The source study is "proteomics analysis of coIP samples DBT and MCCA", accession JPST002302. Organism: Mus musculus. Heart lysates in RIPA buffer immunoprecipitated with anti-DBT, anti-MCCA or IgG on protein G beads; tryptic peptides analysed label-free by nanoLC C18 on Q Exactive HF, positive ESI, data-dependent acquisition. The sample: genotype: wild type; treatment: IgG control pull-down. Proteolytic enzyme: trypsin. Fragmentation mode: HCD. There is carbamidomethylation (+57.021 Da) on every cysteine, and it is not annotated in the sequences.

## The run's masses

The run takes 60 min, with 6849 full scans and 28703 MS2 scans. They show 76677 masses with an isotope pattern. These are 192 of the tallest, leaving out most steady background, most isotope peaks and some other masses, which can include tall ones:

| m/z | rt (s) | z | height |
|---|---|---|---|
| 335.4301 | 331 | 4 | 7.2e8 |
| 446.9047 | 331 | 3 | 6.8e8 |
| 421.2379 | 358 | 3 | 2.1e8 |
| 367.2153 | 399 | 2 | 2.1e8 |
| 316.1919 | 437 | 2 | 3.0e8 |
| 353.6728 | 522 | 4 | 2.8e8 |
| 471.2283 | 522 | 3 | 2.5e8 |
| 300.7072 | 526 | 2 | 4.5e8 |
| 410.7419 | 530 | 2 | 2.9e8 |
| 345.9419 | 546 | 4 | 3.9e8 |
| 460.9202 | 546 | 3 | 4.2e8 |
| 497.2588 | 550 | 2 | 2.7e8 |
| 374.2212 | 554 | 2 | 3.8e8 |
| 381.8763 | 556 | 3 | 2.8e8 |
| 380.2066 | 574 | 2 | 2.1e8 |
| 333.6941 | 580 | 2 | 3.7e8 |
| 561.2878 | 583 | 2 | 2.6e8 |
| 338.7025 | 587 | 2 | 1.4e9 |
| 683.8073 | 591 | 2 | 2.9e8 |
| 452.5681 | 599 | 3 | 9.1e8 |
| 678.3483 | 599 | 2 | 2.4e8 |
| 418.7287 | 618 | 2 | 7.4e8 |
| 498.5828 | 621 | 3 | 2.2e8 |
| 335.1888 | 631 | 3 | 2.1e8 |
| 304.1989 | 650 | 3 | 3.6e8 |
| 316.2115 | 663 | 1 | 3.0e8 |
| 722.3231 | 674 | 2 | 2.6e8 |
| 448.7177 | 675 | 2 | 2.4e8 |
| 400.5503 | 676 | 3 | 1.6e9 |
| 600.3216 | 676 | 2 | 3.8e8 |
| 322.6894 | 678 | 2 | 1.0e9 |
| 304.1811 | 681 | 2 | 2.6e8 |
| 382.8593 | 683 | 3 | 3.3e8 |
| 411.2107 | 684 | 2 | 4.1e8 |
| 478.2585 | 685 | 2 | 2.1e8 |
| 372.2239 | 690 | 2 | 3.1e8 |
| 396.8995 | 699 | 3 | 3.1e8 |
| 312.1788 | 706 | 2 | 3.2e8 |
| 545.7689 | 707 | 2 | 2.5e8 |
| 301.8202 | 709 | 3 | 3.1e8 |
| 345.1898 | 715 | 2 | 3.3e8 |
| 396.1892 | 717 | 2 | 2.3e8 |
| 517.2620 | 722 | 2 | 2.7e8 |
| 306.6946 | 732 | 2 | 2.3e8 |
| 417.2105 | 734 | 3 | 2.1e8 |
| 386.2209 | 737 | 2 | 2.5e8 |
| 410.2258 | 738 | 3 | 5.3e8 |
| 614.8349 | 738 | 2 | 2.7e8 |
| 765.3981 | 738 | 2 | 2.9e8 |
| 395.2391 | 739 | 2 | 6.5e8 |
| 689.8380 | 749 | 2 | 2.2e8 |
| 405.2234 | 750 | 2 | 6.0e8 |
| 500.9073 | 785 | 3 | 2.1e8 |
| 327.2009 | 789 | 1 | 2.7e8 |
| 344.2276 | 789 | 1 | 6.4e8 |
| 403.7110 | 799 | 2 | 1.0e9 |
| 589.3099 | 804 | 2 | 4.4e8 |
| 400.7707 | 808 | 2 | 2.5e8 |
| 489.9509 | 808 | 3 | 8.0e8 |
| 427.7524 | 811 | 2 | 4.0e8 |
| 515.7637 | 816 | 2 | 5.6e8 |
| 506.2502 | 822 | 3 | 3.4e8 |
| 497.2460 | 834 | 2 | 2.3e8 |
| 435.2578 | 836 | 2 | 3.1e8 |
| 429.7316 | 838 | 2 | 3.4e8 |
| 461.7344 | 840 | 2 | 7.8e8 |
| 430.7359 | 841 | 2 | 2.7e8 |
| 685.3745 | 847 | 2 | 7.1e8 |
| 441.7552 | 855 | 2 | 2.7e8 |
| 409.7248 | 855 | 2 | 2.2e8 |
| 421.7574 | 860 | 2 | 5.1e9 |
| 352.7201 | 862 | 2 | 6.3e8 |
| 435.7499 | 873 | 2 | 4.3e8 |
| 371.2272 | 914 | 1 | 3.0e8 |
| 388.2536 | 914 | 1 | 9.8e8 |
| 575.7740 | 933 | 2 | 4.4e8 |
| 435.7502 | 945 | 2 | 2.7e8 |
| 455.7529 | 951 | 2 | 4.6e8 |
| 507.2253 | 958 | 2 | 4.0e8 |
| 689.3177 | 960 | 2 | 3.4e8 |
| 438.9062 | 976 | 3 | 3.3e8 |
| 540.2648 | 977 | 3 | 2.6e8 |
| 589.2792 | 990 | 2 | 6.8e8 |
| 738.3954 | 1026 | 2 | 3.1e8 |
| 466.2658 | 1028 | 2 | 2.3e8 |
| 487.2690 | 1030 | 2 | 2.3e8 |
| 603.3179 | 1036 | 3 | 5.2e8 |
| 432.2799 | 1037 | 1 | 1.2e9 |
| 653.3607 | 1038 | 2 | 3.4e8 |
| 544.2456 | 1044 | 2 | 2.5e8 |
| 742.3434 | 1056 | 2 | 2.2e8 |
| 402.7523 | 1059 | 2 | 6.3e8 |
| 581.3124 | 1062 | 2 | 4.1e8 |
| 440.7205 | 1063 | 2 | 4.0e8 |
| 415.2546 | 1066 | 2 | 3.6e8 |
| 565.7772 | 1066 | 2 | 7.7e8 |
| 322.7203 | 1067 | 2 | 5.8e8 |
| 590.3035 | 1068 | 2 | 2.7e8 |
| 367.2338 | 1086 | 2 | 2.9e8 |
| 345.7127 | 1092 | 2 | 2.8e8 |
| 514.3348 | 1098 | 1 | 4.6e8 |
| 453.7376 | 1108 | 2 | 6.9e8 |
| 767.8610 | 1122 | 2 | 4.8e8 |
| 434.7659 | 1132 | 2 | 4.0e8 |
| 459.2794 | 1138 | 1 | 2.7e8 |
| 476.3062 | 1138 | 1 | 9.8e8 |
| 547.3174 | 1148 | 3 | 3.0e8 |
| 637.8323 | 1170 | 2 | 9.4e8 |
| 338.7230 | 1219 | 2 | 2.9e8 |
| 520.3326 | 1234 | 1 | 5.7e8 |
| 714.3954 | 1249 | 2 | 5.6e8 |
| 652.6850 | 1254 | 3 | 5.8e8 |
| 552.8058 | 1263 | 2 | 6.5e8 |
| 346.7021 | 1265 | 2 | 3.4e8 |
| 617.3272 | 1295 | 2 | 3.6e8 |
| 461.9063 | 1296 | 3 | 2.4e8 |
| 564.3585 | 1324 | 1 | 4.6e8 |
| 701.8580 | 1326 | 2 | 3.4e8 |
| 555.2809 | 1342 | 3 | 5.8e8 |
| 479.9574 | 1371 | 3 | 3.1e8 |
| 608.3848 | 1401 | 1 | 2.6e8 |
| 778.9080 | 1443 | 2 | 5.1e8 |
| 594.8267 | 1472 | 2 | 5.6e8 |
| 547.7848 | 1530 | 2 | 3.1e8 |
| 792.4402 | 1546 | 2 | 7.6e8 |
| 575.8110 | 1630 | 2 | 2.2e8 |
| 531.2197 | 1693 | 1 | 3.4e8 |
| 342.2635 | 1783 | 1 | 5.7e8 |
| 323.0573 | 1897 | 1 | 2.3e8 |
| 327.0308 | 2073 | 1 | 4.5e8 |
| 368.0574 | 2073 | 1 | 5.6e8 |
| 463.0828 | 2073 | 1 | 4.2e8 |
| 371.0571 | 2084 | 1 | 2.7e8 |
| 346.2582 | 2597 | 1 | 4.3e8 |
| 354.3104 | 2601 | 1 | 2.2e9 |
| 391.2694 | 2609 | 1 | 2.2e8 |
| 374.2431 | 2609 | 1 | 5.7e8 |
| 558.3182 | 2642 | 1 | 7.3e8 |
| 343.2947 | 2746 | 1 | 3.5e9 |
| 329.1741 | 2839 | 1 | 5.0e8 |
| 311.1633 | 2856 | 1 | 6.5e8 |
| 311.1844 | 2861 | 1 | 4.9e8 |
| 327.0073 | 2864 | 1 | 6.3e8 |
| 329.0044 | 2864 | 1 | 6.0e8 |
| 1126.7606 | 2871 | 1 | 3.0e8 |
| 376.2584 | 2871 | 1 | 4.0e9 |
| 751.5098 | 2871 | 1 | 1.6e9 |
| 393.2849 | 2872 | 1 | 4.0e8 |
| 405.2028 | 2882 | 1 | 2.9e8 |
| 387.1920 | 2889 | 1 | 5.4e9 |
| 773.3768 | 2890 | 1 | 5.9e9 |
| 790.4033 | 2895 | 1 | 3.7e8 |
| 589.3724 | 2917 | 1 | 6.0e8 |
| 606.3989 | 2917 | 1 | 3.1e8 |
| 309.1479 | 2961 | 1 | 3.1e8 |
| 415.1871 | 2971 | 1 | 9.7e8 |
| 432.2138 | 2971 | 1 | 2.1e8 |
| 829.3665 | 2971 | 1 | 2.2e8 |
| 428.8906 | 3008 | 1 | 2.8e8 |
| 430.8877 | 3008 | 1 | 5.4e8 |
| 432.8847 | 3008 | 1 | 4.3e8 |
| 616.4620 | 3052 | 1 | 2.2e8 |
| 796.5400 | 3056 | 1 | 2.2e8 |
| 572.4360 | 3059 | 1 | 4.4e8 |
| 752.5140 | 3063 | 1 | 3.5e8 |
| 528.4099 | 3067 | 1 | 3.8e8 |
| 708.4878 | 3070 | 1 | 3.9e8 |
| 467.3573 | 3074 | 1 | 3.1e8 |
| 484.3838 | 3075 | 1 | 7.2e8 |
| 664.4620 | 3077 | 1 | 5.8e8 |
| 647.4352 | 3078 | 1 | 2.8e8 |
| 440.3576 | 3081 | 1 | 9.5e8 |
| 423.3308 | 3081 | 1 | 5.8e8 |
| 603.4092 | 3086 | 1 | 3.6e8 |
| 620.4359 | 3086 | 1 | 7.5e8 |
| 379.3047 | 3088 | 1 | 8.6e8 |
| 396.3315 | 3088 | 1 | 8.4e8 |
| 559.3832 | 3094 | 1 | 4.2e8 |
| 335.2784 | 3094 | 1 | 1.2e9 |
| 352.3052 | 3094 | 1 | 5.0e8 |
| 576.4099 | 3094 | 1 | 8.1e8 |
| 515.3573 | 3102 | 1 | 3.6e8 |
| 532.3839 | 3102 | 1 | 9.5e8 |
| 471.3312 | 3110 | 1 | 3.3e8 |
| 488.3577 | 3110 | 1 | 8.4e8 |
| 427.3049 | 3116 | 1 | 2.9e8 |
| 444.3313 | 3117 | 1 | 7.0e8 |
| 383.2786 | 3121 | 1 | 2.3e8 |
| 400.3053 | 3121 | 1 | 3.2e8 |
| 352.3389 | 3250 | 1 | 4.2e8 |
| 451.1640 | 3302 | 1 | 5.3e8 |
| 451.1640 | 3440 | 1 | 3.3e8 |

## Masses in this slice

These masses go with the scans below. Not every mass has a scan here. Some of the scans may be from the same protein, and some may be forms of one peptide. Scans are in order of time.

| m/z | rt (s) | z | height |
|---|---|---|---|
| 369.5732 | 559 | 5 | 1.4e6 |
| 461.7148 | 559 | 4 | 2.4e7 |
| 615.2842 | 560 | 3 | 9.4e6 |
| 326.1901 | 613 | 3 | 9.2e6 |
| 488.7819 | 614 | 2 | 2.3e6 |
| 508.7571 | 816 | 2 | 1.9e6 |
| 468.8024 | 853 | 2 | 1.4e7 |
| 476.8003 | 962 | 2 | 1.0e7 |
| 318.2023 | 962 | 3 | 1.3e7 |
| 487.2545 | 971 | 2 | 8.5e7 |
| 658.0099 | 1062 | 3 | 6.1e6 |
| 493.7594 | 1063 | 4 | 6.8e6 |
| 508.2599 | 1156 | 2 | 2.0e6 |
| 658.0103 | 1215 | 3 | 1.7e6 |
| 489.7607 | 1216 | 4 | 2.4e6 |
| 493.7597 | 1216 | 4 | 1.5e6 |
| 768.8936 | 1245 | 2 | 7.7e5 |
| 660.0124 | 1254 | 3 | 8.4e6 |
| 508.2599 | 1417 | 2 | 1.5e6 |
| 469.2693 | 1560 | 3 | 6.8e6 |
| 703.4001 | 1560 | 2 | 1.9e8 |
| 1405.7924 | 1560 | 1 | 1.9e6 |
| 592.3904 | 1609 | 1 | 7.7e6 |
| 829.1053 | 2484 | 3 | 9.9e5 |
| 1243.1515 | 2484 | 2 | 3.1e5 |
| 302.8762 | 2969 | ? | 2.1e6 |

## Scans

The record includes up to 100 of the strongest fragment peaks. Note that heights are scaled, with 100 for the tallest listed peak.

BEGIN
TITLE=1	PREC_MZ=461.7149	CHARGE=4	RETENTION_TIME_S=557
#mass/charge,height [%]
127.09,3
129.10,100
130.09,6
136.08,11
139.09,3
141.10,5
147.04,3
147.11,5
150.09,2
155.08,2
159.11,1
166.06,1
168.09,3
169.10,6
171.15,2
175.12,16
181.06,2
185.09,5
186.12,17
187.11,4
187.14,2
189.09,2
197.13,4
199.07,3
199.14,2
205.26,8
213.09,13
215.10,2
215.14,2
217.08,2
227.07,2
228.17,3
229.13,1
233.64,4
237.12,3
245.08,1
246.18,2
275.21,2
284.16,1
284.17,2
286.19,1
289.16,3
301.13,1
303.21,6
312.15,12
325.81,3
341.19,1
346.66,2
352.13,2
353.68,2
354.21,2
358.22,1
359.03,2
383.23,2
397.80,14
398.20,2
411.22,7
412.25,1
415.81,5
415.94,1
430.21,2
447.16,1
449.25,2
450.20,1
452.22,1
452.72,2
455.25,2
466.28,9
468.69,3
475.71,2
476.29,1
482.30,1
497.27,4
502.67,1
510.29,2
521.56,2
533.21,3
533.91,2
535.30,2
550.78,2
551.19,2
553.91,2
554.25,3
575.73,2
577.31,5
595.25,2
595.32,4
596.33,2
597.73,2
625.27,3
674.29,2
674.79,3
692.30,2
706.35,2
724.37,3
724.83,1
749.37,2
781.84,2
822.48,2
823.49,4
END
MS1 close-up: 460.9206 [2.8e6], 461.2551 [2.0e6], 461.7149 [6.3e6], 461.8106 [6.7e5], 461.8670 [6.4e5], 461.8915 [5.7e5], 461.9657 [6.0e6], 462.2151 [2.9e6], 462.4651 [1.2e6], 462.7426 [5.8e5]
Potential peptides:
1) GKPDVVVKEDEEYKR plus an iron(III) ion in place of three protons (+52.911 Da), site not determined (confidence 90%)
Source protein: Acetyl-CoA acetyltransferase, mitochondrial (Acat1, Q8QZT1)
Fragment ions: 136.08: immonium Y; 169.10: b_2-NH3+; 175.12: y_1+; 186.12: b_2+; 233.64: y_3++; 286.19: y_2-NH3+; 289.16: y_4-H2O++; 303.21: y_2+; 312.15: internal-PDV; 353.68: y_5-H2O++; 398.20: b_4+; 411.22: internal-PDVV; 449.25: y_3-NH3+; 466.28: y_3+; 497.27: b_5+; 510.29: internal-PDVVV; 577.31: y_4-H2O+; 595.32: y_4+; 596.33: b_6+; 625.27: b_11++; 674.29: y_10++; 706.35: y_5-H2O+

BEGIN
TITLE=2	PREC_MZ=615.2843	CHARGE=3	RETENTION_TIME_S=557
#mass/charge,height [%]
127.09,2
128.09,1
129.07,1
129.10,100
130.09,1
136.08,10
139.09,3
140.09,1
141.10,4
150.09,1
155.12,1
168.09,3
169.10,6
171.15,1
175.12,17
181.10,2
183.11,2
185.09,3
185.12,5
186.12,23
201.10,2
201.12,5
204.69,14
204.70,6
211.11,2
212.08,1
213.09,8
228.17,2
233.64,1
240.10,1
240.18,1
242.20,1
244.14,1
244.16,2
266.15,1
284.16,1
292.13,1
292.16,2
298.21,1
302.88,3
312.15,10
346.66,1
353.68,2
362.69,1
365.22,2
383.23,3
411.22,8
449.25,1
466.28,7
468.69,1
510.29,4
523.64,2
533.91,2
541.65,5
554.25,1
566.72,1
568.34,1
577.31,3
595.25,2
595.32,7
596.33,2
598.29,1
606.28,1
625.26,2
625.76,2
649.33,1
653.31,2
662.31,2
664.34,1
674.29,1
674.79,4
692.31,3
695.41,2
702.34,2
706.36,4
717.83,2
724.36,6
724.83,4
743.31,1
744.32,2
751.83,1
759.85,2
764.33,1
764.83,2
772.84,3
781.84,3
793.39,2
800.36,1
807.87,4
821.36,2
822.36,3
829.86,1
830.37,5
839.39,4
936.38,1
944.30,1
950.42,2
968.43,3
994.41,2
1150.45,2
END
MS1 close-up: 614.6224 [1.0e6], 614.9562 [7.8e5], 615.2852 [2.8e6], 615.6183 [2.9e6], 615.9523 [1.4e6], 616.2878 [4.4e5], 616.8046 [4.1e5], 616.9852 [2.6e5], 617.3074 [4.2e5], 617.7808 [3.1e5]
The same neutral mass as scan 1, in a different charge state and at about the same time. Recurring here: scan 1's b_2+, b_6+, b_11++, y_1+, y_3+, y_3++, y_4+ and y_10++.
Potential peptides:
1) GKPDVVVKEDEEYKR with an iron(III) ion in place of three protons (+52.911 Da); the site is not settled (confidence 90%)
Source protein: Acetyl-CoA acetyltransferase, mitochondrial (Acat1, Q8QZT1)
Fragment ions: 136.08: immonium Y; 169.10: b_2-NH3+; 175.12: y_1+; 186.12: b_2+; 233.64: y_3++; 266.15: b_3-NH3+; 298.21: internal-VVV; 312.15: internal-PDV; 353.68: y_5-H2O++; 362.69: y_5++; 411.22: internal-PDVV; 449.25: y_3-NH3+; 466.28: y_3+; 510.29: internal-PDVVV; 566.72: y_8-NH3++; 568.34: a_6+; 577.31: y_4-H2O+; 595.32: y_4+; 596.33: b_6+; 625.26: b_11++; 625.76: b_11++ isotope; 674.29: y_10++; 695.41: b_7+; 706.36: y_5-H2O+; 724.36: y_5+; 822.36: y_6-NH3+; 829.86: y_13++; 839.39: y_6+

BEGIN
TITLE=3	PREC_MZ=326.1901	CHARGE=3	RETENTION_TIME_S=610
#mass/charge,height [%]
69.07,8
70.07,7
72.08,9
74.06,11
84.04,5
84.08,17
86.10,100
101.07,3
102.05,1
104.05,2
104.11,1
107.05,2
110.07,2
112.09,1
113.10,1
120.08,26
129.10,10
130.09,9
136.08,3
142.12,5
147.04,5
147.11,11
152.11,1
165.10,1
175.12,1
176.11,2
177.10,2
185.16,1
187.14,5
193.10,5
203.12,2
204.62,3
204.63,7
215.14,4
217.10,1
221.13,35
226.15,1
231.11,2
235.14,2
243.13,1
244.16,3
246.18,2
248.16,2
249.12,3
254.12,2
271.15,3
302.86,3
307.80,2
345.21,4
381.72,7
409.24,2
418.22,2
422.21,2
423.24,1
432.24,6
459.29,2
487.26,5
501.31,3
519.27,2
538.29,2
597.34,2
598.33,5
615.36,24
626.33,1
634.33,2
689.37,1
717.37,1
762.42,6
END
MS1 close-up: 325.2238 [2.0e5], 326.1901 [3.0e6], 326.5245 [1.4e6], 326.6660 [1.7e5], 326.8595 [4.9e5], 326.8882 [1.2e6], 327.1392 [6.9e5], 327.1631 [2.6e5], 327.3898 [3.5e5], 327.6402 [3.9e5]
Potential peptides:
1) ITFNRPTK (confidence 99%)
Source protein: Enoyl-CoA delta isomerase 2 (Eci2, Q9WUR2) (or a close relative)
Fragment ions: 70.07: immonium P; 74.06: y_1++; 84.08: immonium K-NH3; 86.10: immonium L/I; 112.09: immonium R-NH3; 120.08: immonium F; 129.10: y_1-H2O+; 130.09: y_1-NH3+; 147.11: y_1+; 187.14: a_2+; 215.14: b_2+; 221.13: internal-TF-CO; 231.11: internal-TF-H2O; 248.16: y_2+; 249.12: internal-TF; 271.15: internal-NR; 345.21: y_3+; 381.72: y_6++; 418.22: internal-FNR; 423.24: y_7-H2O++; 432.24: y_7++; 501.31: y_4+; 519.27: internal-TFNR; 597.34: y_5-H2O+; 598.33: y_5-NH3+; 615.36: y_5+; 762.42: y_6+

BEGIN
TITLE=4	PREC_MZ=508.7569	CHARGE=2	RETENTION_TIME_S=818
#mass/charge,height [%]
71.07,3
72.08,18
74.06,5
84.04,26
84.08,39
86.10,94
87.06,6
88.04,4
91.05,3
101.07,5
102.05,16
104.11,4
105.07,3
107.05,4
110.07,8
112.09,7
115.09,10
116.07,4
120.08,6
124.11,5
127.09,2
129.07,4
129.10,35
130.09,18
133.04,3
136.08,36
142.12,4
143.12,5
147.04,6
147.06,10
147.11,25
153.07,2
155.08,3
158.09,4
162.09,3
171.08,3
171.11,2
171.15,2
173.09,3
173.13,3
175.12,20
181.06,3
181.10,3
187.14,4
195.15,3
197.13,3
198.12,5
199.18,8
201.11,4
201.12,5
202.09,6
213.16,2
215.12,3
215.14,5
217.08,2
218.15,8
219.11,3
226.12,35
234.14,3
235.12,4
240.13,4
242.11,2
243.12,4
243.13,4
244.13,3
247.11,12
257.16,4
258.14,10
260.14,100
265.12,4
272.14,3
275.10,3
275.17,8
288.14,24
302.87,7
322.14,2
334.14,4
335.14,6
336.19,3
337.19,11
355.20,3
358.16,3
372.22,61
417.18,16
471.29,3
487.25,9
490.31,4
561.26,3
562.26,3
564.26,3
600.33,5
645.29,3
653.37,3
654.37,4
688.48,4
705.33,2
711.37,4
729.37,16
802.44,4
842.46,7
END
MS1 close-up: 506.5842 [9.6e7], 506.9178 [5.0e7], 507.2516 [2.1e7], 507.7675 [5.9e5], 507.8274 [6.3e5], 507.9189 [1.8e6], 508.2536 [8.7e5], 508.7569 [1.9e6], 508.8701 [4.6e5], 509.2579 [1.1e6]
Potential peptides:
1) (+43.01)-MLEIDPQK (confidence 90%)
Source protein: Acetyl-CoA acetyltransferase, mitochondrial (Acat1, Q8QZT1)
Fragment ions: 84.04: immonium E-H2O; 84.08: immonium K-NH3; 86.10: immonium L/I; 88.04: immonium D; 101.07: immonium Q; 102.05: immonium E; 129.10: y_1-H2O+; 130.09: y_1-NH3+; 147.06: a_1+; 147.11: y_1+; 198.12: internal-PQ-CO; 215.14: internal-LE-CO; 226.12: internal-PQ; 243.13: internal-LE; 244.13: y_4++; 257.16: y_2-H2O+; 258.14: y_2-NH3+; 260.14: a_2+; 275.17: y_2+; 288.14: b_2+; 355.20: y_3-NH3+; 358.16: internal-EID; 372.22: y_3+; 417.18: b_3+; 487.25: y_4+; 600.33: y_5+; 645.29: b_5+; 711.37: y_6-H2O+; 729.37: y_6+; 842.46: y_7+

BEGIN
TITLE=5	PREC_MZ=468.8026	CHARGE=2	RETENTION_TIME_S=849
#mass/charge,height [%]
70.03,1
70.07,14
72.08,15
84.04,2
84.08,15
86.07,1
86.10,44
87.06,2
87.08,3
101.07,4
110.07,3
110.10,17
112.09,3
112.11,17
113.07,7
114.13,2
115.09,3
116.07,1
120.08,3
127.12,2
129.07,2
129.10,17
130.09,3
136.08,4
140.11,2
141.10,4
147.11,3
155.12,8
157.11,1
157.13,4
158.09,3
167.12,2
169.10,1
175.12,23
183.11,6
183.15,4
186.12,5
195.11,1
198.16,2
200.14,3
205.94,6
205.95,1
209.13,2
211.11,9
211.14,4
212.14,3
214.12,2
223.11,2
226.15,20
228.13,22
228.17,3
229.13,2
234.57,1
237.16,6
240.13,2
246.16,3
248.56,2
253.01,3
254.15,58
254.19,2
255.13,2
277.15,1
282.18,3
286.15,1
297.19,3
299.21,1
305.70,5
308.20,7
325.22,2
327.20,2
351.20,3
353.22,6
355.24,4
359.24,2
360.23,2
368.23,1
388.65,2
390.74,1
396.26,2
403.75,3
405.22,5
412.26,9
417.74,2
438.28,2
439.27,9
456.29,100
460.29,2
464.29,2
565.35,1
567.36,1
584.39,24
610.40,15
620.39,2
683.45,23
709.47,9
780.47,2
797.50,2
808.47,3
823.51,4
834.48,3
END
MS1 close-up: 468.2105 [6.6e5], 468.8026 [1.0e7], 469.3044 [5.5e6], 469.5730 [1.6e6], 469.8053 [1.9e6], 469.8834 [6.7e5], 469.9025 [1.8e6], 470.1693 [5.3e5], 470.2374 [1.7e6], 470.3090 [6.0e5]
Potential peptides: unknown

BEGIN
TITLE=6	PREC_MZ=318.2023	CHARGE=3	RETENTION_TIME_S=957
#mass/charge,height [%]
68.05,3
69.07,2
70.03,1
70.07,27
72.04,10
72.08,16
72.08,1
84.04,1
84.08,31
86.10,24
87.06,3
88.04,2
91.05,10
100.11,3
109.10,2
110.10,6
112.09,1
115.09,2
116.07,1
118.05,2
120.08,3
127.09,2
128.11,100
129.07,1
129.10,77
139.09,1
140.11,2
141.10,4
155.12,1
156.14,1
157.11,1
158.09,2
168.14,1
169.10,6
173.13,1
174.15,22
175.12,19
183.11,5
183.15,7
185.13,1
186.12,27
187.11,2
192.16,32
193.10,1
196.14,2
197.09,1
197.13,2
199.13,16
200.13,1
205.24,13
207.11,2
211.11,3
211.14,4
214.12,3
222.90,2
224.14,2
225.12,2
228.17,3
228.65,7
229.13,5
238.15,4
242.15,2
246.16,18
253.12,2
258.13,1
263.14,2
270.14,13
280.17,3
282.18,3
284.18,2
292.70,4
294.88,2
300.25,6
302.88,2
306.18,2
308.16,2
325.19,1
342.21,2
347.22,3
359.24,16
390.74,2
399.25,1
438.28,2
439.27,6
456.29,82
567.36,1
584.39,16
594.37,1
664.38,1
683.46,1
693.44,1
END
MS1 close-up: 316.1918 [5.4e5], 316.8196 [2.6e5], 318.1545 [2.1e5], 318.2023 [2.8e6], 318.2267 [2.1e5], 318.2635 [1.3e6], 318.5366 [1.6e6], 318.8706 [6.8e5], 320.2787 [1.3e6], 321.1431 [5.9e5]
Potential peptides:
1) (+42.01)-LNVKPLAR (confidence 90%)
Source protein: Acetyl-CoA acetyltransferase, mitochondrial (Acat1, Q8QZT1)
Fragment ions: 70.07: immonium P; 72.08: immonium V; 84.08: immonium K-NH3; 86.10: immonium L/I; 87.06: immonium N; 112.09: immonium R-NH3; 128.11: a_1+; 157.11: y_1-H2O+; 158.09: y_1-NH3+; 175.12: y_1+; 183.15: internal-PL-CO; 185.13: internal-LA; 186.12: internal-NV-CO; 211.14: internal-PL; 214.12: internal-NV; 228.17: internal-VK; 228.65: y_4++; 229.13: y_2-NH3+; 242.15: a_2+; 246.16: y_2+; 253.12: b_2-NH3+; 270.14: b_2+; 282.18: internal-PLA; 284.18: y_5-NH3++; 292.70: y_5++; 342.21: y_3-NH3+; 359.24: y_3+; 390.74: y_7-NH3++; 399.25: y_7++; 438.28: y_4-H2O+; 439.27: y_4-NH3+; 456.29: y_4+; 567.36: y_5-NH3+; 584.39: y_5+; 683.46: y_6+

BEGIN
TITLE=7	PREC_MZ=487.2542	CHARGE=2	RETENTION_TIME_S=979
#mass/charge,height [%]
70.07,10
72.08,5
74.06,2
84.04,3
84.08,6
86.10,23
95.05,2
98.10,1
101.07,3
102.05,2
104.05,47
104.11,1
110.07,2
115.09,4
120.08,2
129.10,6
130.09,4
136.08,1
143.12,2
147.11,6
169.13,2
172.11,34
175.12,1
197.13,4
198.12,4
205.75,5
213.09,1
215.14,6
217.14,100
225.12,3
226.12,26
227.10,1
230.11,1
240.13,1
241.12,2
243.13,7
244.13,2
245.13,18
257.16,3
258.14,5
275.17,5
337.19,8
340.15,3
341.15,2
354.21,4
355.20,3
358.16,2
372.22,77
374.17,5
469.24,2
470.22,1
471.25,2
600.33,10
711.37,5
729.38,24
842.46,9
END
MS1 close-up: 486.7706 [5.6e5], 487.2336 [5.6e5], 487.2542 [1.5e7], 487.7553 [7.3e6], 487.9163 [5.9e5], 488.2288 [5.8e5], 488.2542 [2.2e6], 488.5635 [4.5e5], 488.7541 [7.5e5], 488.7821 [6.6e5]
Relative to scan 4, the neutral mass is about 43.01 Da lighter. Recurring here: scan 4's y_1+, y_2+, y_3+, y_4++, y_5+, y_6+ and y_7+. Shifted by that mass: scan 4's b_2+ to 245.13, b_3+ to 374.17.
Potential peptides:
1) MLEIDPQK (confidence 99%)
Source protein: Acetyl-CoA acetyltransferase, mitochondrial (Acat1, Q8QZT1)
Fragment ions: 70.07: immonium P; 84.04: immonium E-H2O; 84.08: immonium K-NH3; 86.10: immonium L/I; 101.07: immonium Q; 102.05: immonium E; 104.05: immonium M; 129.10: y_1-H2O+; 130.09: y_1-NH3+; 147.11: y_1+; 198.12: internal-PQ-CO; 213.09: internal-DP; 215.14: internal-LE-CO; 217.14: a_2+; 225.12: internal-LE-H2O; 226.12: internal-PQ; 243.13: internal-LE; 244.13: y_4++; 245.13: b_2+; 257.16: y_2-H2O+; 258.14: y_2-NH3+; 275.17: y_2+; 340.15: internal-EID-H2O; 341.15: internal-DPQ; 354.21: y_3-H2O+; 355.20: y_3-NH3+; 358.16: internal-EID; 372.22: y_3+; 374.17: b_3+; 469.24: y_4-H2O+; 470.22: y_4-NH3+; 471.25: internal-LEID; 600.33: y_5+; 711.37: y_6-H2O+; 729.38: y_6+; 842.46: y_7+

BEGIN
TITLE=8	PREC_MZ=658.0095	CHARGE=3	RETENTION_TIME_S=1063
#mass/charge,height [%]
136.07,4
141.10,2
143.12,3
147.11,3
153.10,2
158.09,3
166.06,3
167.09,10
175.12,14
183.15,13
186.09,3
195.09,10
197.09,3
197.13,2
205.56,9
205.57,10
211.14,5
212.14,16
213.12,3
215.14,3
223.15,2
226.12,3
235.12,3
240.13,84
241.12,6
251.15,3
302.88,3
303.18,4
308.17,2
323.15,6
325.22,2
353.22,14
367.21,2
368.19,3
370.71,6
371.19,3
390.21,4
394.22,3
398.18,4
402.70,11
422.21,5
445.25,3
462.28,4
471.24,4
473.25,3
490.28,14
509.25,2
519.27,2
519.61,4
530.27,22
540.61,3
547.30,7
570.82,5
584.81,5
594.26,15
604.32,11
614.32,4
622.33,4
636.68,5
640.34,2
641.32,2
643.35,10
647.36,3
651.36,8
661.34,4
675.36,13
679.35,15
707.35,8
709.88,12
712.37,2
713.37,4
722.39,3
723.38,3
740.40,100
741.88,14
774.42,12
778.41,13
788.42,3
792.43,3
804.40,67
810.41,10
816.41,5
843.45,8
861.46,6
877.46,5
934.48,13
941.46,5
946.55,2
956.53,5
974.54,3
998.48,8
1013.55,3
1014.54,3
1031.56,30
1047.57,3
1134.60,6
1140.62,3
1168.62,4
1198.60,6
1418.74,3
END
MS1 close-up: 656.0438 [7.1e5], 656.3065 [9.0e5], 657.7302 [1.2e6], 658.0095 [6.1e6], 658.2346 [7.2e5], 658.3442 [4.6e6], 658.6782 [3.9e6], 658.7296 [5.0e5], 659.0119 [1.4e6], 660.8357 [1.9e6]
Potential peptides:
1) (+26.02)-VNIHGGAVSLGHPIGM(+15.99)SGAR (confidence 85%)
Source protein: Acetyl-CoA acetyltransferase, mitochondrial (Acat1, Q8QZT1)
Fragment ions: 158.09: y_1-NH3+; 167.09: internal-HG-CO; 175.12: y_1+; 183.15: internal-PI-CO; 186.09: internal-GGA; 195.09: internal-HG; 211.14: internal-PI; 212.14: a_2+; 223.15: internal-IH-CO; 235.12: internal-HP; 240.13: b_2+; 251.15: internal-IH; 303.18: y_3+; 308.17: internal-IHG; 323.15: internal-HGGA; 325.22: a_3+; 353.22: b_3+; 370.71: y_8-CH4SO++; 390.21: y_4+; 402.70: y_8++; 422.21: internal-NIHG; 462.28: a_4+; 471.24: y_9++; 473.25: b_4-NH3+; 490.28: b_4+; 530.27: b_5-NH3+; 540.61: y_17+++; 547.30: b_5+; 584.81: b_12++; 594.26: y_6+; 604.32: b_6+; 636.68: precursor-CH4SO+++; 643.35: y_7-CH4SO+; 647.36: a_7+; 675.36: b_7+; 707.35: y_7+; 709.88: b_15-NH3++; 713.37: y_15++; 740.40: y_8-CH4SO+; 741.88: y_16++; 774.42: b_8+; 778.41: y_17-CH4SO++; 804.40: y_8+; 810.41: y_17++; 843.45: b_9-H2O+; 861.46: b_9+; 877.46: y_9-CH4SO+; 934.48: y_10-CH4SO+; 941.46: y_9+; 946.55: a_10+; 956.53: b_10-H2O+; 974.54: b_10+; 998.48: y_10+; 1013.55: b_11-H2O+; 1014.54: b_11-NH3+; 1031.56: b_11+; 1047.57: y_11-CH4SO+; 1134.60: y_12-CH4SO+; 1140.62: a_12+; 1168.62: b_12+; 1198.60: y_12+

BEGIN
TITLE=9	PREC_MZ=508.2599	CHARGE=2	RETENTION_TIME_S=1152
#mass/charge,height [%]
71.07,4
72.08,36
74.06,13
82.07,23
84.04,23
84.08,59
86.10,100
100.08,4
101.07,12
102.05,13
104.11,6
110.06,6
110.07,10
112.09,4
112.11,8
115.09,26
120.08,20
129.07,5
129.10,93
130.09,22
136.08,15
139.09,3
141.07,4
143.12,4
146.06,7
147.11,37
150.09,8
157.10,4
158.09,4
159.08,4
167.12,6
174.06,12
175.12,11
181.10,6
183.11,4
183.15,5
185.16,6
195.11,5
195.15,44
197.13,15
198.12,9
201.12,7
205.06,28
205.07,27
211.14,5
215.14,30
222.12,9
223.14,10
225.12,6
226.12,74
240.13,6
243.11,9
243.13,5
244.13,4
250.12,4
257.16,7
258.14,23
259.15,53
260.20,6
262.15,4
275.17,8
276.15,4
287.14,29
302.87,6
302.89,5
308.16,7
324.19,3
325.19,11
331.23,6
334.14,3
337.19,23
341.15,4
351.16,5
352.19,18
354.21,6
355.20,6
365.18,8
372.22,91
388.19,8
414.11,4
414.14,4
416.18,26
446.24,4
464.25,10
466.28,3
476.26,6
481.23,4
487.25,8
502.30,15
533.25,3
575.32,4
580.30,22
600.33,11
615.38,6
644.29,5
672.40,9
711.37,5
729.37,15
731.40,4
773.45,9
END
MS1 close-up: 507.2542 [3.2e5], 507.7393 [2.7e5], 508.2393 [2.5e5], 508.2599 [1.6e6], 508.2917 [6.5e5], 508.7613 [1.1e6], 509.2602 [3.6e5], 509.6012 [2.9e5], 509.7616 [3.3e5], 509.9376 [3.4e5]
Relative to scan 7, the neutral mass is about 42.01 Da heavier. Shared peaks include scan 7's y_1+, y_2+, y_3+, y_4++, y_5+ and y_6+. Moved by the same mass: that scan's b_2+ to 287.14, b_3+ to 416.18.
Potential peptides:
1) (+42.01)-MLEIDPQK (confidence 90%)
Source protein: Acetyl-CoA acetyltransferase, mitochondrial (Acat1, Q8QZT1)
Fragment ions: 84.04: immonium E-H2O; 84.08: immonium K-NH3; 86.10: immonium L/I; 101.07: immonium Q; 102.05: immonium E; 129.10: y_1-H2O+; 130.09: y_1-NH3+; 146.06: a_1+; 147.11: y_1+; 174.06: b_1+; 244.13: y_4++; 257.16: y_2-H2O+; 258.14: y_2-NH3+; 259.15: a_2+; 275.17: y_2+; 287.14: b_2+; 341.15: internal-DPQ; 354.21: y_3-H2O+; 355.20: y_3-NH3+; 372.22: y_3+; 388.19: a_3+; 416.18: b_3+; 487.25: y_4+; 600.33: y_5+; 644.29: b_5+; 711.37: y_6-H2O+; 729.37: y_6+

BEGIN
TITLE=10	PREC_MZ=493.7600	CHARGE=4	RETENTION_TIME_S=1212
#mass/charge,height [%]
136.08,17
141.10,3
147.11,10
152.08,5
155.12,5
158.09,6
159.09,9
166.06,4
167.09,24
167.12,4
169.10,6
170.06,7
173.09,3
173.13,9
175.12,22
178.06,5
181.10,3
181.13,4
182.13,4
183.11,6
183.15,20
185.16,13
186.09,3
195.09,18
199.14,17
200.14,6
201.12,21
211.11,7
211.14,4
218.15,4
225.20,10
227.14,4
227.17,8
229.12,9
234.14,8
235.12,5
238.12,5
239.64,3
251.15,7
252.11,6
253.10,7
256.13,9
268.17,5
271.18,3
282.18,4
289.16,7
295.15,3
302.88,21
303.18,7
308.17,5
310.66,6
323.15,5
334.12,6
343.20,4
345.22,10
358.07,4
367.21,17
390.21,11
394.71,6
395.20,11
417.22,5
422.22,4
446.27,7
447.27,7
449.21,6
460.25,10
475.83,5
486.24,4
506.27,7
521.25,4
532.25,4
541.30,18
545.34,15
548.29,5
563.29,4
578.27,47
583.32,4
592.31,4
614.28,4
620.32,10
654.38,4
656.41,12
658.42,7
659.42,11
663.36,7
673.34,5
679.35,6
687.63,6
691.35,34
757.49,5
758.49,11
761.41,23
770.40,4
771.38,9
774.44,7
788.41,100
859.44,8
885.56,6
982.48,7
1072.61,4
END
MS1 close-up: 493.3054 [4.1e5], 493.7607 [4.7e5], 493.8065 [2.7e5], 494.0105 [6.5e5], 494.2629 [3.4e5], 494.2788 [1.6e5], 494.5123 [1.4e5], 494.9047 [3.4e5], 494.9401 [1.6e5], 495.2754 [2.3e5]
Same neutral mass as scan 8, at another charge, but 2 min later. A modification may sit on another residue here, which would move the fragments between the two sites. The peaks in common include that scan's y_1+, y_3+ and y_4+.
Potential peptides:
1) (+42.01)-VNIHGGAVSLGHPIGMSGAR (confidence 90%)
Source protein: Acetyl-CoA acetyltransferase, mitochondrial (Acat1, Q8QZT1)
Fragment ions: 158.09: y_1-NH3+; 175.12: y_1+; 186.09: internal-GGA; 238.12: b_2-H2O+; 252.11: internal-HGG; 256.13: b_2+; 268.17: internal-PIG; 303.18: y_3+; 308.17: internal-IHG; 310.66: b_6++; 323.15: internal-HGGA; 390.21: y_4+; 394.71: y_8++; 395.20: internal-SLGH; 422.22: internal-NIHG; 506.27: b_4+; 521.25: y_5+; 548.29: y_11++; 563.29: b_5+; 578.27: y_6+; 592.31: a_6+; 620.32: b_6+; 663.36: a_7+; 673.34: b_7-H2O+; 691.35: b_7+; 770.40: y_8-H2O+; 771.38: y_8-NH3+; 788.41: y_8+; 859.44: b_9-H2O+; 982.48: y_10+

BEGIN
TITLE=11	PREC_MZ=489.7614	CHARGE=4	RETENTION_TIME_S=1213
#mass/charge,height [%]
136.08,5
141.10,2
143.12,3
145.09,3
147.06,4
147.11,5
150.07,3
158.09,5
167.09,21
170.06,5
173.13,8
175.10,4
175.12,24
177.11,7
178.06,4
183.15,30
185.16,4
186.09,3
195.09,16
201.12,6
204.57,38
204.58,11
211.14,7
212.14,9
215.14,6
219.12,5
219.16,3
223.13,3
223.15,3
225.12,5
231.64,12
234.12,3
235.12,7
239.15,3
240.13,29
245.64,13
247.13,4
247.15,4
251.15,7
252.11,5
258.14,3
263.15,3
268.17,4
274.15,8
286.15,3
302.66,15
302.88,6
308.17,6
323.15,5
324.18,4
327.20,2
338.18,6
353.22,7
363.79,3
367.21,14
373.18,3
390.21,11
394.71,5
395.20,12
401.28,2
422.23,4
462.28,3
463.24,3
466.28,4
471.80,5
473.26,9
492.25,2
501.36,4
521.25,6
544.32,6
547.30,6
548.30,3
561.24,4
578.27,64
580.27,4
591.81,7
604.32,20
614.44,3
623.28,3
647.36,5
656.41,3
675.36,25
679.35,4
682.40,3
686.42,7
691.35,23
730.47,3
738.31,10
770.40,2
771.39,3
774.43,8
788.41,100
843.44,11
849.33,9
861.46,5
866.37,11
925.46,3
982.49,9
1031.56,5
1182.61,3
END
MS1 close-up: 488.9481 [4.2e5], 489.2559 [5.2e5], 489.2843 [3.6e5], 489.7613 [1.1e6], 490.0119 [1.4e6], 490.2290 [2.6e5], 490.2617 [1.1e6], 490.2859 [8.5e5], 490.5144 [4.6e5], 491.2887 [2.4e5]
Relative to scan 8, the neutral mass is about 15.99 Da lighter. The peaks in common include scan 8's b_5+, b_6+, b_7+, b_8+, b_9+, b_11+, y_1+ and y_4+. Shifted by that mass, divided by the ion's charge: scan 8's y_6+ to 578.27, y_7+ to 691.35, y_8+ to 788.41, y_8++ to 394.71, y_9+ to 925.46.
Potential peptides:
1) (+26.02)-VNIHGGAVSLGHPIGMSGAR (confidence 90%)
Source protein: Acetyl-CoA acetyltransferase, mitochondrial (Acat1, Q8QZT1)
Fragment ions: 158.09: y_1-NH3+; 167.09: internal-HG-CO; 173.13: internal-SL-CO; 175.12: y_1+; 183.15: internal-PI-CO; 186.09: internal-GGA; 195.09: internal-HG; 201.12: internal-SL; 211.14: internal-PI; 212.14: a_2+; 223.15: internal-IH-CO; 235.12: internal-HP; 240.13: b_2+; 245.64: b_4++; 251.15: internal-IH; 252.11: internal-HGG; 258.14: internal-AVS; 268.17: internal-PIG; 274.15: b_5++; 286.15: y_3-NH3+; 302.66: b_6++; 308.17: internal-IHG; 323.15: internal-HGGA; 338.18: b_7++; 353.22: b_3+; 373.18: y_4-NH3+; 390.21: y_4+; 394.71: y_8++; 395.20: internal-SLGH; 422.23: b_9-H2O++; 463.24: y_9++; 521.25: y_5+; 547.30: b_5+; 561.24: y_6-NH3+; 578.27: y_6+; 591.81: y_12++; 604.32: b_6+; 647.36: a_7+; 675.36: b_7+; 691.35: y_7+; 770.40: y_8-H2O+; 771.39: y_8-NH3+; 774.43: b_8+; 788.41: y_8+; 843.44: b_9-H2O+; 861.46: b_9+; 925.46: y_9+; 982.49: y_10+; 1031.56: b_11+; 1182.61: y_12+

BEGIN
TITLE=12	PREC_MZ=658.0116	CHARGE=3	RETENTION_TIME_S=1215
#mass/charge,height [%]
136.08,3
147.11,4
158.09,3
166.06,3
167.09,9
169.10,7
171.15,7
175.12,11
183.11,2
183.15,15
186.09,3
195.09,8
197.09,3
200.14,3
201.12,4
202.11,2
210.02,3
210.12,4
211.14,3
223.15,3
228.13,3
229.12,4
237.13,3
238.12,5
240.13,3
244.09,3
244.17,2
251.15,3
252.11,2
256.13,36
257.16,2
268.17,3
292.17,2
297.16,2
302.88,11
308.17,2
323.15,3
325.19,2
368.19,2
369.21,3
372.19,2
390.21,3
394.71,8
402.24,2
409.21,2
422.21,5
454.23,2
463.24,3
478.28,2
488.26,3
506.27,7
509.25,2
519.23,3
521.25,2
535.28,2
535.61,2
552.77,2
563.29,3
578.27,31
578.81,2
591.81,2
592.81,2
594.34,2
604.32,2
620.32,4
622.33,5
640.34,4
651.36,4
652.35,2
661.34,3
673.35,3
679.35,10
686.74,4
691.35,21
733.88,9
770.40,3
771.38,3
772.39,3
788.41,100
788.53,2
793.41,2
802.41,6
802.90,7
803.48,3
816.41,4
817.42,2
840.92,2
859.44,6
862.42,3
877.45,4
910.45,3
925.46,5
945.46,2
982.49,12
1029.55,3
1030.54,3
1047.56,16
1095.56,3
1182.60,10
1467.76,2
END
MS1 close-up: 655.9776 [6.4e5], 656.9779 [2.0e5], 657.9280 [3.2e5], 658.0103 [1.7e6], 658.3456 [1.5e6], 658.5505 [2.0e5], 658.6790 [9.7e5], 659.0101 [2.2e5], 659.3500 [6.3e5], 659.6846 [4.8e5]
The same neutral mass as scan 10, at another charge and at about the same time. The peaks in common include that scan's b_7+, y_1+, y_4+, y_5+, y_6+, y_8+, y_8++ and y_10+.
Potential peptides:
1) (+42.01)-VNIHGGAVSLGHPIGMSGAR (confidence 85%)
Source protein: Acetyl-CoA acetyltransferase, mitochondrial (Acat1, Q8QZT1)
Fragment ions: 158.09: y_1-NH3+; 167.09: internal-HG-CO; 175.12: y_1+; 183.11: internal-SL-H2O; 183.15: internal-PI-CO; 186.09: internal-GGA; 195.09: internal-HG; 201.12: internal-SL; 211.14: internal-PI; 223.15: internal-IH-CO; 228.13: a_2+; 238.12: b_2-H2O+; 251.15: internal-IH; 252.11: internal-HGG; 256.13: b_2+; 268.17: internal-PIG; 308.17: internal-IHG; 323.15: internal-HGGA; 369.21: b_3+; 390.21: y_4+; 394.71: y_8++; 422.21: internal-NIHG; 454.23: y_9-H2O++; 463.24: y_9++; 478.28: a_4+; 488.26: b_4-H2O+; 506.27: b_4+; 521.25: y_5+; 535.28: y_17+++; 535.61: y_17+++ isotope; 563.29: b_5+; 578.27: y_6+; 591.81: y_12++; 592.81: b_12++; 620.32: b_6+; 673.35: b_7-H2O+; 691.35: b_7+; 733.88: y_16++; 770.40: y_8-H2O+; 771.38: y_8-NH3+; 788.41: y_8+; 793.41: y_17-H2O++; 802.41: y_17++; 802.90: y_17++ isotope; 859.44: b_9-H2O+; 877.45: b_9+; 925.46: y_9+; 982.49: y_10+; 1029.55: b_11-H2O+; 1047.56: b_11+; 1095.56: y_11+; 1182.60: y_12+

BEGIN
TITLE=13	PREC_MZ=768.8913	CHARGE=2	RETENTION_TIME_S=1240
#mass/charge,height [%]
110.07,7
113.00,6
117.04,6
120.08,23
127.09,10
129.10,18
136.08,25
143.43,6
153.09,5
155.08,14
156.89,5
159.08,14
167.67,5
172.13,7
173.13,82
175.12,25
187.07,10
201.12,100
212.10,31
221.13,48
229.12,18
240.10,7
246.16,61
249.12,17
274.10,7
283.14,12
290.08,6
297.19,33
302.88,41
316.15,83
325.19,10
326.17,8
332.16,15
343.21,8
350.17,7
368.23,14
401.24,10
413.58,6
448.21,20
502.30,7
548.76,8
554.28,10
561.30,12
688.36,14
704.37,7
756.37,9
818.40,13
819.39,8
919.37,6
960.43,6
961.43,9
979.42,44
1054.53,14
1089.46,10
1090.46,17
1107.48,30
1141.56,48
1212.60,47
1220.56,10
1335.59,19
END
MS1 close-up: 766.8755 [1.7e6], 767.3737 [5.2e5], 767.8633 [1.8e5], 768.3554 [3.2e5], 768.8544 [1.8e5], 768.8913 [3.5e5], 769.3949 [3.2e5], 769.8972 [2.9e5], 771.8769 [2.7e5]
Potential peptides:
1) GPGLASGQLYSYPAR (confidence 95%)
Source protein: Zinc finger protein ubi-d4 (Dpf2, Q61103)
Fragment ions: 127.09: a_2+; 136.08: immonium Y; 155.08: b_2+; 175.12: y_1+; 212.10: b_3+; 246.16: y_2+; 297.19: a_4+; 325.19: b_4+; 332.16: internal-YPA; 343.21: y_3+; 756.37: y_6+; 1054.53: y_9+; 1141.56: y_10+; 1212.60: y_11+

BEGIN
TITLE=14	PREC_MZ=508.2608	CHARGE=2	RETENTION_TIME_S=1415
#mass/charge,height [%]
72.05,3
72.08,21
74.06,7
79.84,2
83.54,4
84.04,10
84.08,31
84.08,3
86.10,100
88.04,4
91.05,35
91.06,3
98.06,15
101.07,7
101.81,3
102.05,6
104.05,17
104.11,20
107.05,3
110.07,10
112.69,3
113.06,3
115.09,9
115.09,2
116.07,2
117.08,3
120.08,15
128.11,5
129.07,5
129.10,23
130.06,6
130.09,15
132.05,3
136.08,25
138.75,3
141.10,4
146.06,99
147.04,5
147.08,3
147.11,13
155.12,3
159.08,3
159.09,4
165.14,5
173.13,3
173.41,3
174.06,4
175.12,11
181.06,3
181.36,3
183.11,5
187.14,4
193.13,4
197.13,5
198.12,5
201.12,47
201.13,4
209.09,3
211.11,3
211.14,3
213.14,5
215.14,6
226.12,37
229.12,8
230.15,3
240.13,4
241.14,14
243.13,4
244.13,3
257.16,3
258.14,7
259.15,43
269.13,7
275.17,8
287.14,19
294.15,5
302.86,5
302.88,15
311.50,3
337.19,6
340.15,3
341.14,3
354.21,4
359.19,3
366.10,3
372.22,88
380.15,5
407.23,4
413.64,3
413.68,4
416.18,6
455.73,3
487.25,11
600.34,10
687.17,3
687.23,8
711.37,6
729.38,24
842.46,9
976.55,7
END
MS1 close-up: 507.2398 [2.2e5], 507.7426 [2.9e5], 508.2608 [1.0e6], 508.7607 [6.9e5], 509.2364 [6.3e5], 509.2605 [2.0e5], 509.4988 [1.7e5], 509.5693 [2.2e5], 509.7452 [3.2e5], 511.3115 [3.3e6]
Relative to scan 7, this peptide measures about 42.01 Da heavier. Shared peaks include that scan's y_1+, y_2+, y_3+, y_4++, y_5+, y_6+ and y_7+. Shifted by that mass: scan 7's b_2+ to 287.14, b_3+ to 416.18.
Potential peptides:
1) (+26.02)-M(+15.99)LEIDPQK (confidence 90%)
Source protein: Acetyl-CoA acetyltransferase, mitochondrial (Acat1, Q8QZT1)
Fragment ions: 84.04: immonium E-H2O; 84.08: immonium K-NH3; 86.10: immonium L/I; 88.04: immonium D; 101.07: immonium Q; 102.05: immonium E; 104.05: immonium M; 129.10: y_1-H2O+; 130.09: y_1-NH3+; 146.06: a_1+; 147.11: y_1+; 174.06: b_1+; 198.12: internal-PQ-CO; 201.12: internal-ID-CO; 215.14: internal-LE-CO; 226.12: internal-PQ; 229.12: internal-ID; 243.13: internal-LE; 244.13: y_4++; 257.16: y_2-H2O+; 258.14: y_2-NH3+; 259.15: a_2+; 269.13: b_2-H2O+; 275.17: y_2+; 287.14: b_2+; 341.14: internal-DPQ; 354.21: y_3-H2O+; 372.22: y_3+; 416.18: b_3+; 487.25: y_4+; 600.34: y_5+; 711.37: y_6-H2O+; 729.38: y_6+; 842.46: y_7+

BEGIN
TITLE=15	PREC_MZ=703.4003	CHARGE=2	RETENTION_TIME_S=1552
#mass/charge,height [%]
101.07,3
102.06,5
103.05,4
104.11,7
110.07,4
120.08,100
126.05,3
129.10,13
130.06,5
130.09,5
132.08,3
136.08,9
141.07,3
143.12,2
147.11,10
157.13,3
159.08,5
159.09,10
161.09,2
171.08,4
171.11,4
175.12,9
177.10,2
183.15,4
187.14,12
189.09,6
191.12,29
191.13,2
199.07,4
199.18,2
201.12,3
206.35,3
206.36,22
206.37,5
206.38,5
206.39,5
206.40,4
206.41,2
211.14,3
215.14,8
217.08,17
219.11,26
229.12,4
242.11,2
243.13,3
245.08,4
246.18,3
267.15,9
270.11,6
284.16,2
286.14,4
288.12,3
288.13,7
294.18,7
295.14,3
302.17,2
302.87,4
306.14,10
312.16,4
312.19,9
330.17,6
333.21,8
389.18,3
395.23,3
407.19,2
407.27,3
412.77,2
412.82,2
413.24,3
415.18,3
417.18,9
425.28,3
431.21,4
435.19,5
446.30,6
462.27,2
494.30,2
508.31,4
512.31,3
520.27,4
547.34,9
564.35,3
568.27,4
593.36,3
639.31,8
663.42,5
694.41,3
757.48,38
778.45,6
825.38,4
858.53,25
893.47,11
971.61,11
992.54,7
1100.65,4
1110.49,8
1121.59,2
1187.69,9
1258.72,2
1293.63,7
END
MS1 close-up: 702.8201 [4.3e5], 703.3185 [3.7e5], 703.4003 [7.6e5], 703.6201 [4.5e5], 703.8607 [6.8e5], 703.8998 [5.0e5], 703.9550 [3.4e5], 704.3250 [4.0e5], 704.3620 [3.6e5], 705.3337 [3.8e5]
Potential peptides:
1) FASEITPITISVK (confidence 99%)
Source protein: Acetyl-CoA acetyltransferase, mitochondrial (Acat1, Q8QZT1)
Fragment ions: 102.06: immonium E; 120.08: immonium F; 129.10: y_1-H2O+; 130.09: y_1-NH3+; 141.07: internal-AS-H2O; 147.11: y_1+; 159.08: internal-AS; 183.15: internal-PI-CO; 187.14: internal-IT-CO; 189.09: internal-SE-CO; 191.12: a_2+; 199.07: internal-SE-H2O; 201.12: internal-IS; 211.14: internal-PI; 215.14: internal-IT; 217.08: internal-SE; 219.11: b_2+; 243.13: internal-EI; 246.18: y_2+; 270.11: internal-ASE-H2O; 284.16: internal-TIS-H2O; 288.12: internal-ASE; 288.13: b_3-H2O+; 294.18: internal-ITP-H2O; 302.17: internal-TIS; 306.14: b_3+; 312.16: internal-SEI-H2O; 312.19: internal-ITP; 330.17: internal-SEI; 333.21: y_3+; 407.19: a_4+; 413.24: internal-TPIT; 417.18: b_4-H2O+; 425.28: internal-ITPI; 431.21: internal-SEIT; 435.19: b_4+; 446.30: y_4+; 512.31: internal-PITIS; 547.34: y_5+; 757.48: y_7+; 858.53: y_8+; 971.61: y_9+; 1100.65: y_10+; 1187.69: y_11+; 1258.72: y_12+

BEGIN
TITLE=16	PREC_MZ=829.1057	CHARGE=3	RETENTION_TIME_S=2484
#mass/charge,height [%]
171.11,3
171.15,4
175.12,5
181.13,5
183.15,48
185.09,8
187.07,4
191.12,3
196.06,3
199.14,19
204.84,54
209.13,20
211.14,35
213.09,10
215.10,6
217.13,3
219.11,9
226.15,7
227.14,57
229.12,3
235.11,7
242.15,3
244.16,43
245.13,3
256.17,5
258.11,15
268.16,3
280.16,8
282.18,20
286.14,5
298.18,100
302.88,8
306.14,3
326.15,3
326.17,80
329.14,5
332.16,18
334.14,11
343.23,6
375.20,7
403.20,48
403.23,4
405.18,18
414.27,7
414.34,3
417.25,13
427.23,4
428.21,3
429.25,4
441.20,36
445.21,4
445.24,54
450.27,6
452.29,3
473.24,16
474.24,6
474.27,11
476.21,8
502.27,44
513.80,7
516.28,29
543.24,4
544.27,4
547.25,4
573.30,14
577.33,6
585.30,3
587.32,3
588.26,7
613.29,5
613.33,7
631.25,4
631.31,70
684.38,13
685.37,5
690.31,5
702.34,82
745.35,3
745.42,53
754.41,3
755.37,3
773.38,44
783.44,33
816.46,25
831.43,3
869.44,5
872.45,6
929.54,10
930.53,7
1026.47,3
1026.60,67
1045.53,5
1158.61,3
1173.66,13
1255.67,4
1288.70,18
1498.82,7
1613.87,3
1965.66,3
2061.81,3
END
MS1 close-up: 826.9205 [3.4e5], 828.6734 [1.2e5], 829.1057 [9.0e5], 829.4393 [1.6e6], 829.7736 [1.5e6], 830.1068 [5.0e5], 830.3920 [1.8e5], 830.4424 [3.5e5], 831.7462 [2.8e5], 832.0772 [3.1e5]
Potential peptides:
1) (+42.01)-IAAFADAAVDPIDFPLAPAYAVPK (confidence 90%)
Source protein: Acetyl-CoA acetyltransferase, mitochondrial (Acat1, Q8QZT1)
Fragment ions: 171.11: internal-AV; 183.15: internal-PI-CO; 185.09: internal-DP-CO; 187.07: internal-AD; 191.12: internal-AF-CO; 199.14: a_2+; 209.13: b_2-H2O+; 211.14: internal-PI; 213.09: internal-DP; 215.10: internal-VD; 217.13: internal-FP-CO; 219.11: internal-AF; 226.15: y_2-H2O+; 227.14: b_2+; 229.12: internal-ID; 235.11: internal-AY; 242.15: internal-AAV; 244.16: y_2+; 245.13: internal-FP; 258.11: internal-ADA; 268.16: internal-AVP; 280.16: b_3-H2O+; 282.18: internal-PLA; 286.14: internal-AVD; 298.18: b_3+; 306.14: internal-AYA; 326.17: internal-DPI; 329.14: internal-ADAA; 332.16: internal-PAY; 334.14: internal-FAD; 343.23: y_3+; 403.20: internal-APAY; 405.18: internal-AFAD; 414.27: y_4+; 417.25: a_4+; 427.23: b_4-H2O+; 429.25: internal-FPLA; 441.20: internal-DPID; 445.24: b_4+; 450.27: internal-PLAPA; 473.24: internal-PIDF; 502.27: internal-PAYAV; 513.80: y_10++; 516.28: b_5+; 577.33: y_5+; 613.33: internal-PLAPAY; 631.31: b_6+; 702.34: b_7+; 745.42: y_7+; 755.37: b_8-H2O+; 773.38: b_8+; 816.46: y_8+; 872.45: b_9+; 929.54: y_9+; 1026.60: y_10+; 1173.66: y_11+; 1288.70: y_12+; 1498.82: y_14+

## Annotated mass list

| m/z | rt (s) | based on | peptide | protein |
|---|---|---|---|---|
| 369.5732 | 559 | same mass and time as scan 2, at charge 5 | GKPDVVVKEDEEYKR + an iron(III) ion in place of three protons (+52.911 Da) (site open) | Acat1 |
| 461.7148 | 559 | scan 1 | GKPDVVVKEDEEYKR + an iron(III) ion in place of three protons (+52.911 Da) (site open) | Acat1 |
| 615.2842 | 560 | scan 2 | GKPDVVVKEDEEYKR and an iron(III) ion in place of three protons (+52.911 Da), position not fixed by the fragments | Acat1 |
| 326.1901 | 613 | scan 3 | ITFNRPTK | Eci2 (or a close relative) |
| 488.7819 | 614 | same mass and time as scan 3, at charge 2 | ITFNRPTK | Eci2 (or a close relative) |
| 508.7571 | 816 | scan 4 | (+43.01)-MLEIDPQK | Acat1 |
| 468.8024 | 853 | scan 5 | no label | - |
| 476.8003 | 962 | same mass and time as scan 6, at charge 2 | (+42.01)-LNVKPLAR | Acat1 |
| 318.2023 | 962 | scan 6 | (+42.01)-LNVKPLAR | Acat1 |
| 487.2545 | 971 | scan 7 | MLEIDPQK | Acat1 |
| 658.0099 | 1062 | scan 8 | (+26.02)-VNIHGGAVSLGHPIGM(+15.99)SGAR | Acat1 |
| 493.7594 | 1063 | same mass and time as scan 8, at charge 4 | (+26.02)-VNIHGGAVSLGHPIGM(+15.99)SGAR | Acat1 |
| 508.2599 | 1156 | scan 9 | (+42.01)-MLEIDPQK | Acat1 |
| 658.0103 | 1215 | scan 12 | (+42.01)-VNIHGGAVSLGHPIGMSGAR | Acat1 |
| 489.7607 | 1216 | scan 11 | (+26.02)-VNIHGGAVSLGHPIGMSGAR | Acat1 |
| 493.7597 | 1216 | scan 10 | (+42.01)-VNIHGGAVSLGHPIGMSGAR | Acat1 |
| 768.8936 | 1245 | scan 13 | GPGLASGQLYSYPAR | Dpf2 |
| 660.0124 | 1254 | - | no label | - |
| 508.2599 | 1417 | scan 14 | (+26.02)-M(+15.99)LEIDPQK | Acat1 |
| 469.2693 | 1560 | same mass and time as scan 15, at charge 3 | FASEITPITISVK | Acat1 |
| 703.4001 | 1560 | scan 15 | FASEITPITISVK | Acat1 |
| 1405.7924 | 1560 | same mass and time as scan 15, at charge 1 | FASEITPITISVK | Acat1 |
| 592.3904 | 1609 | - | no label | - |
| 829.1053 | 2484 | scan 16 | (+42.01)-IAAFADAAVDPIDFPLAPAYAVPK | Acat1 |
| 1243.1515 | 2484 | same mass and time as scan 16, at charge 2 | (+42.01)-IAAFADAAVDPIDFPLAPAYAVPK | Acat1 |
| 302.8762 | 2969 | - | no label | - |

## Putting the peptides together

- Scans 1, 2, 4, 6, 7, 8, 9, 10, 11, 12, 14, 15 and 16: 6 peptides of Acetyl-CoA acetyltransferase, mitochondrial (Acat1, Q8QZT1). These scans cover residues 228-255, 301-332 and 363-390 of its 424 residues.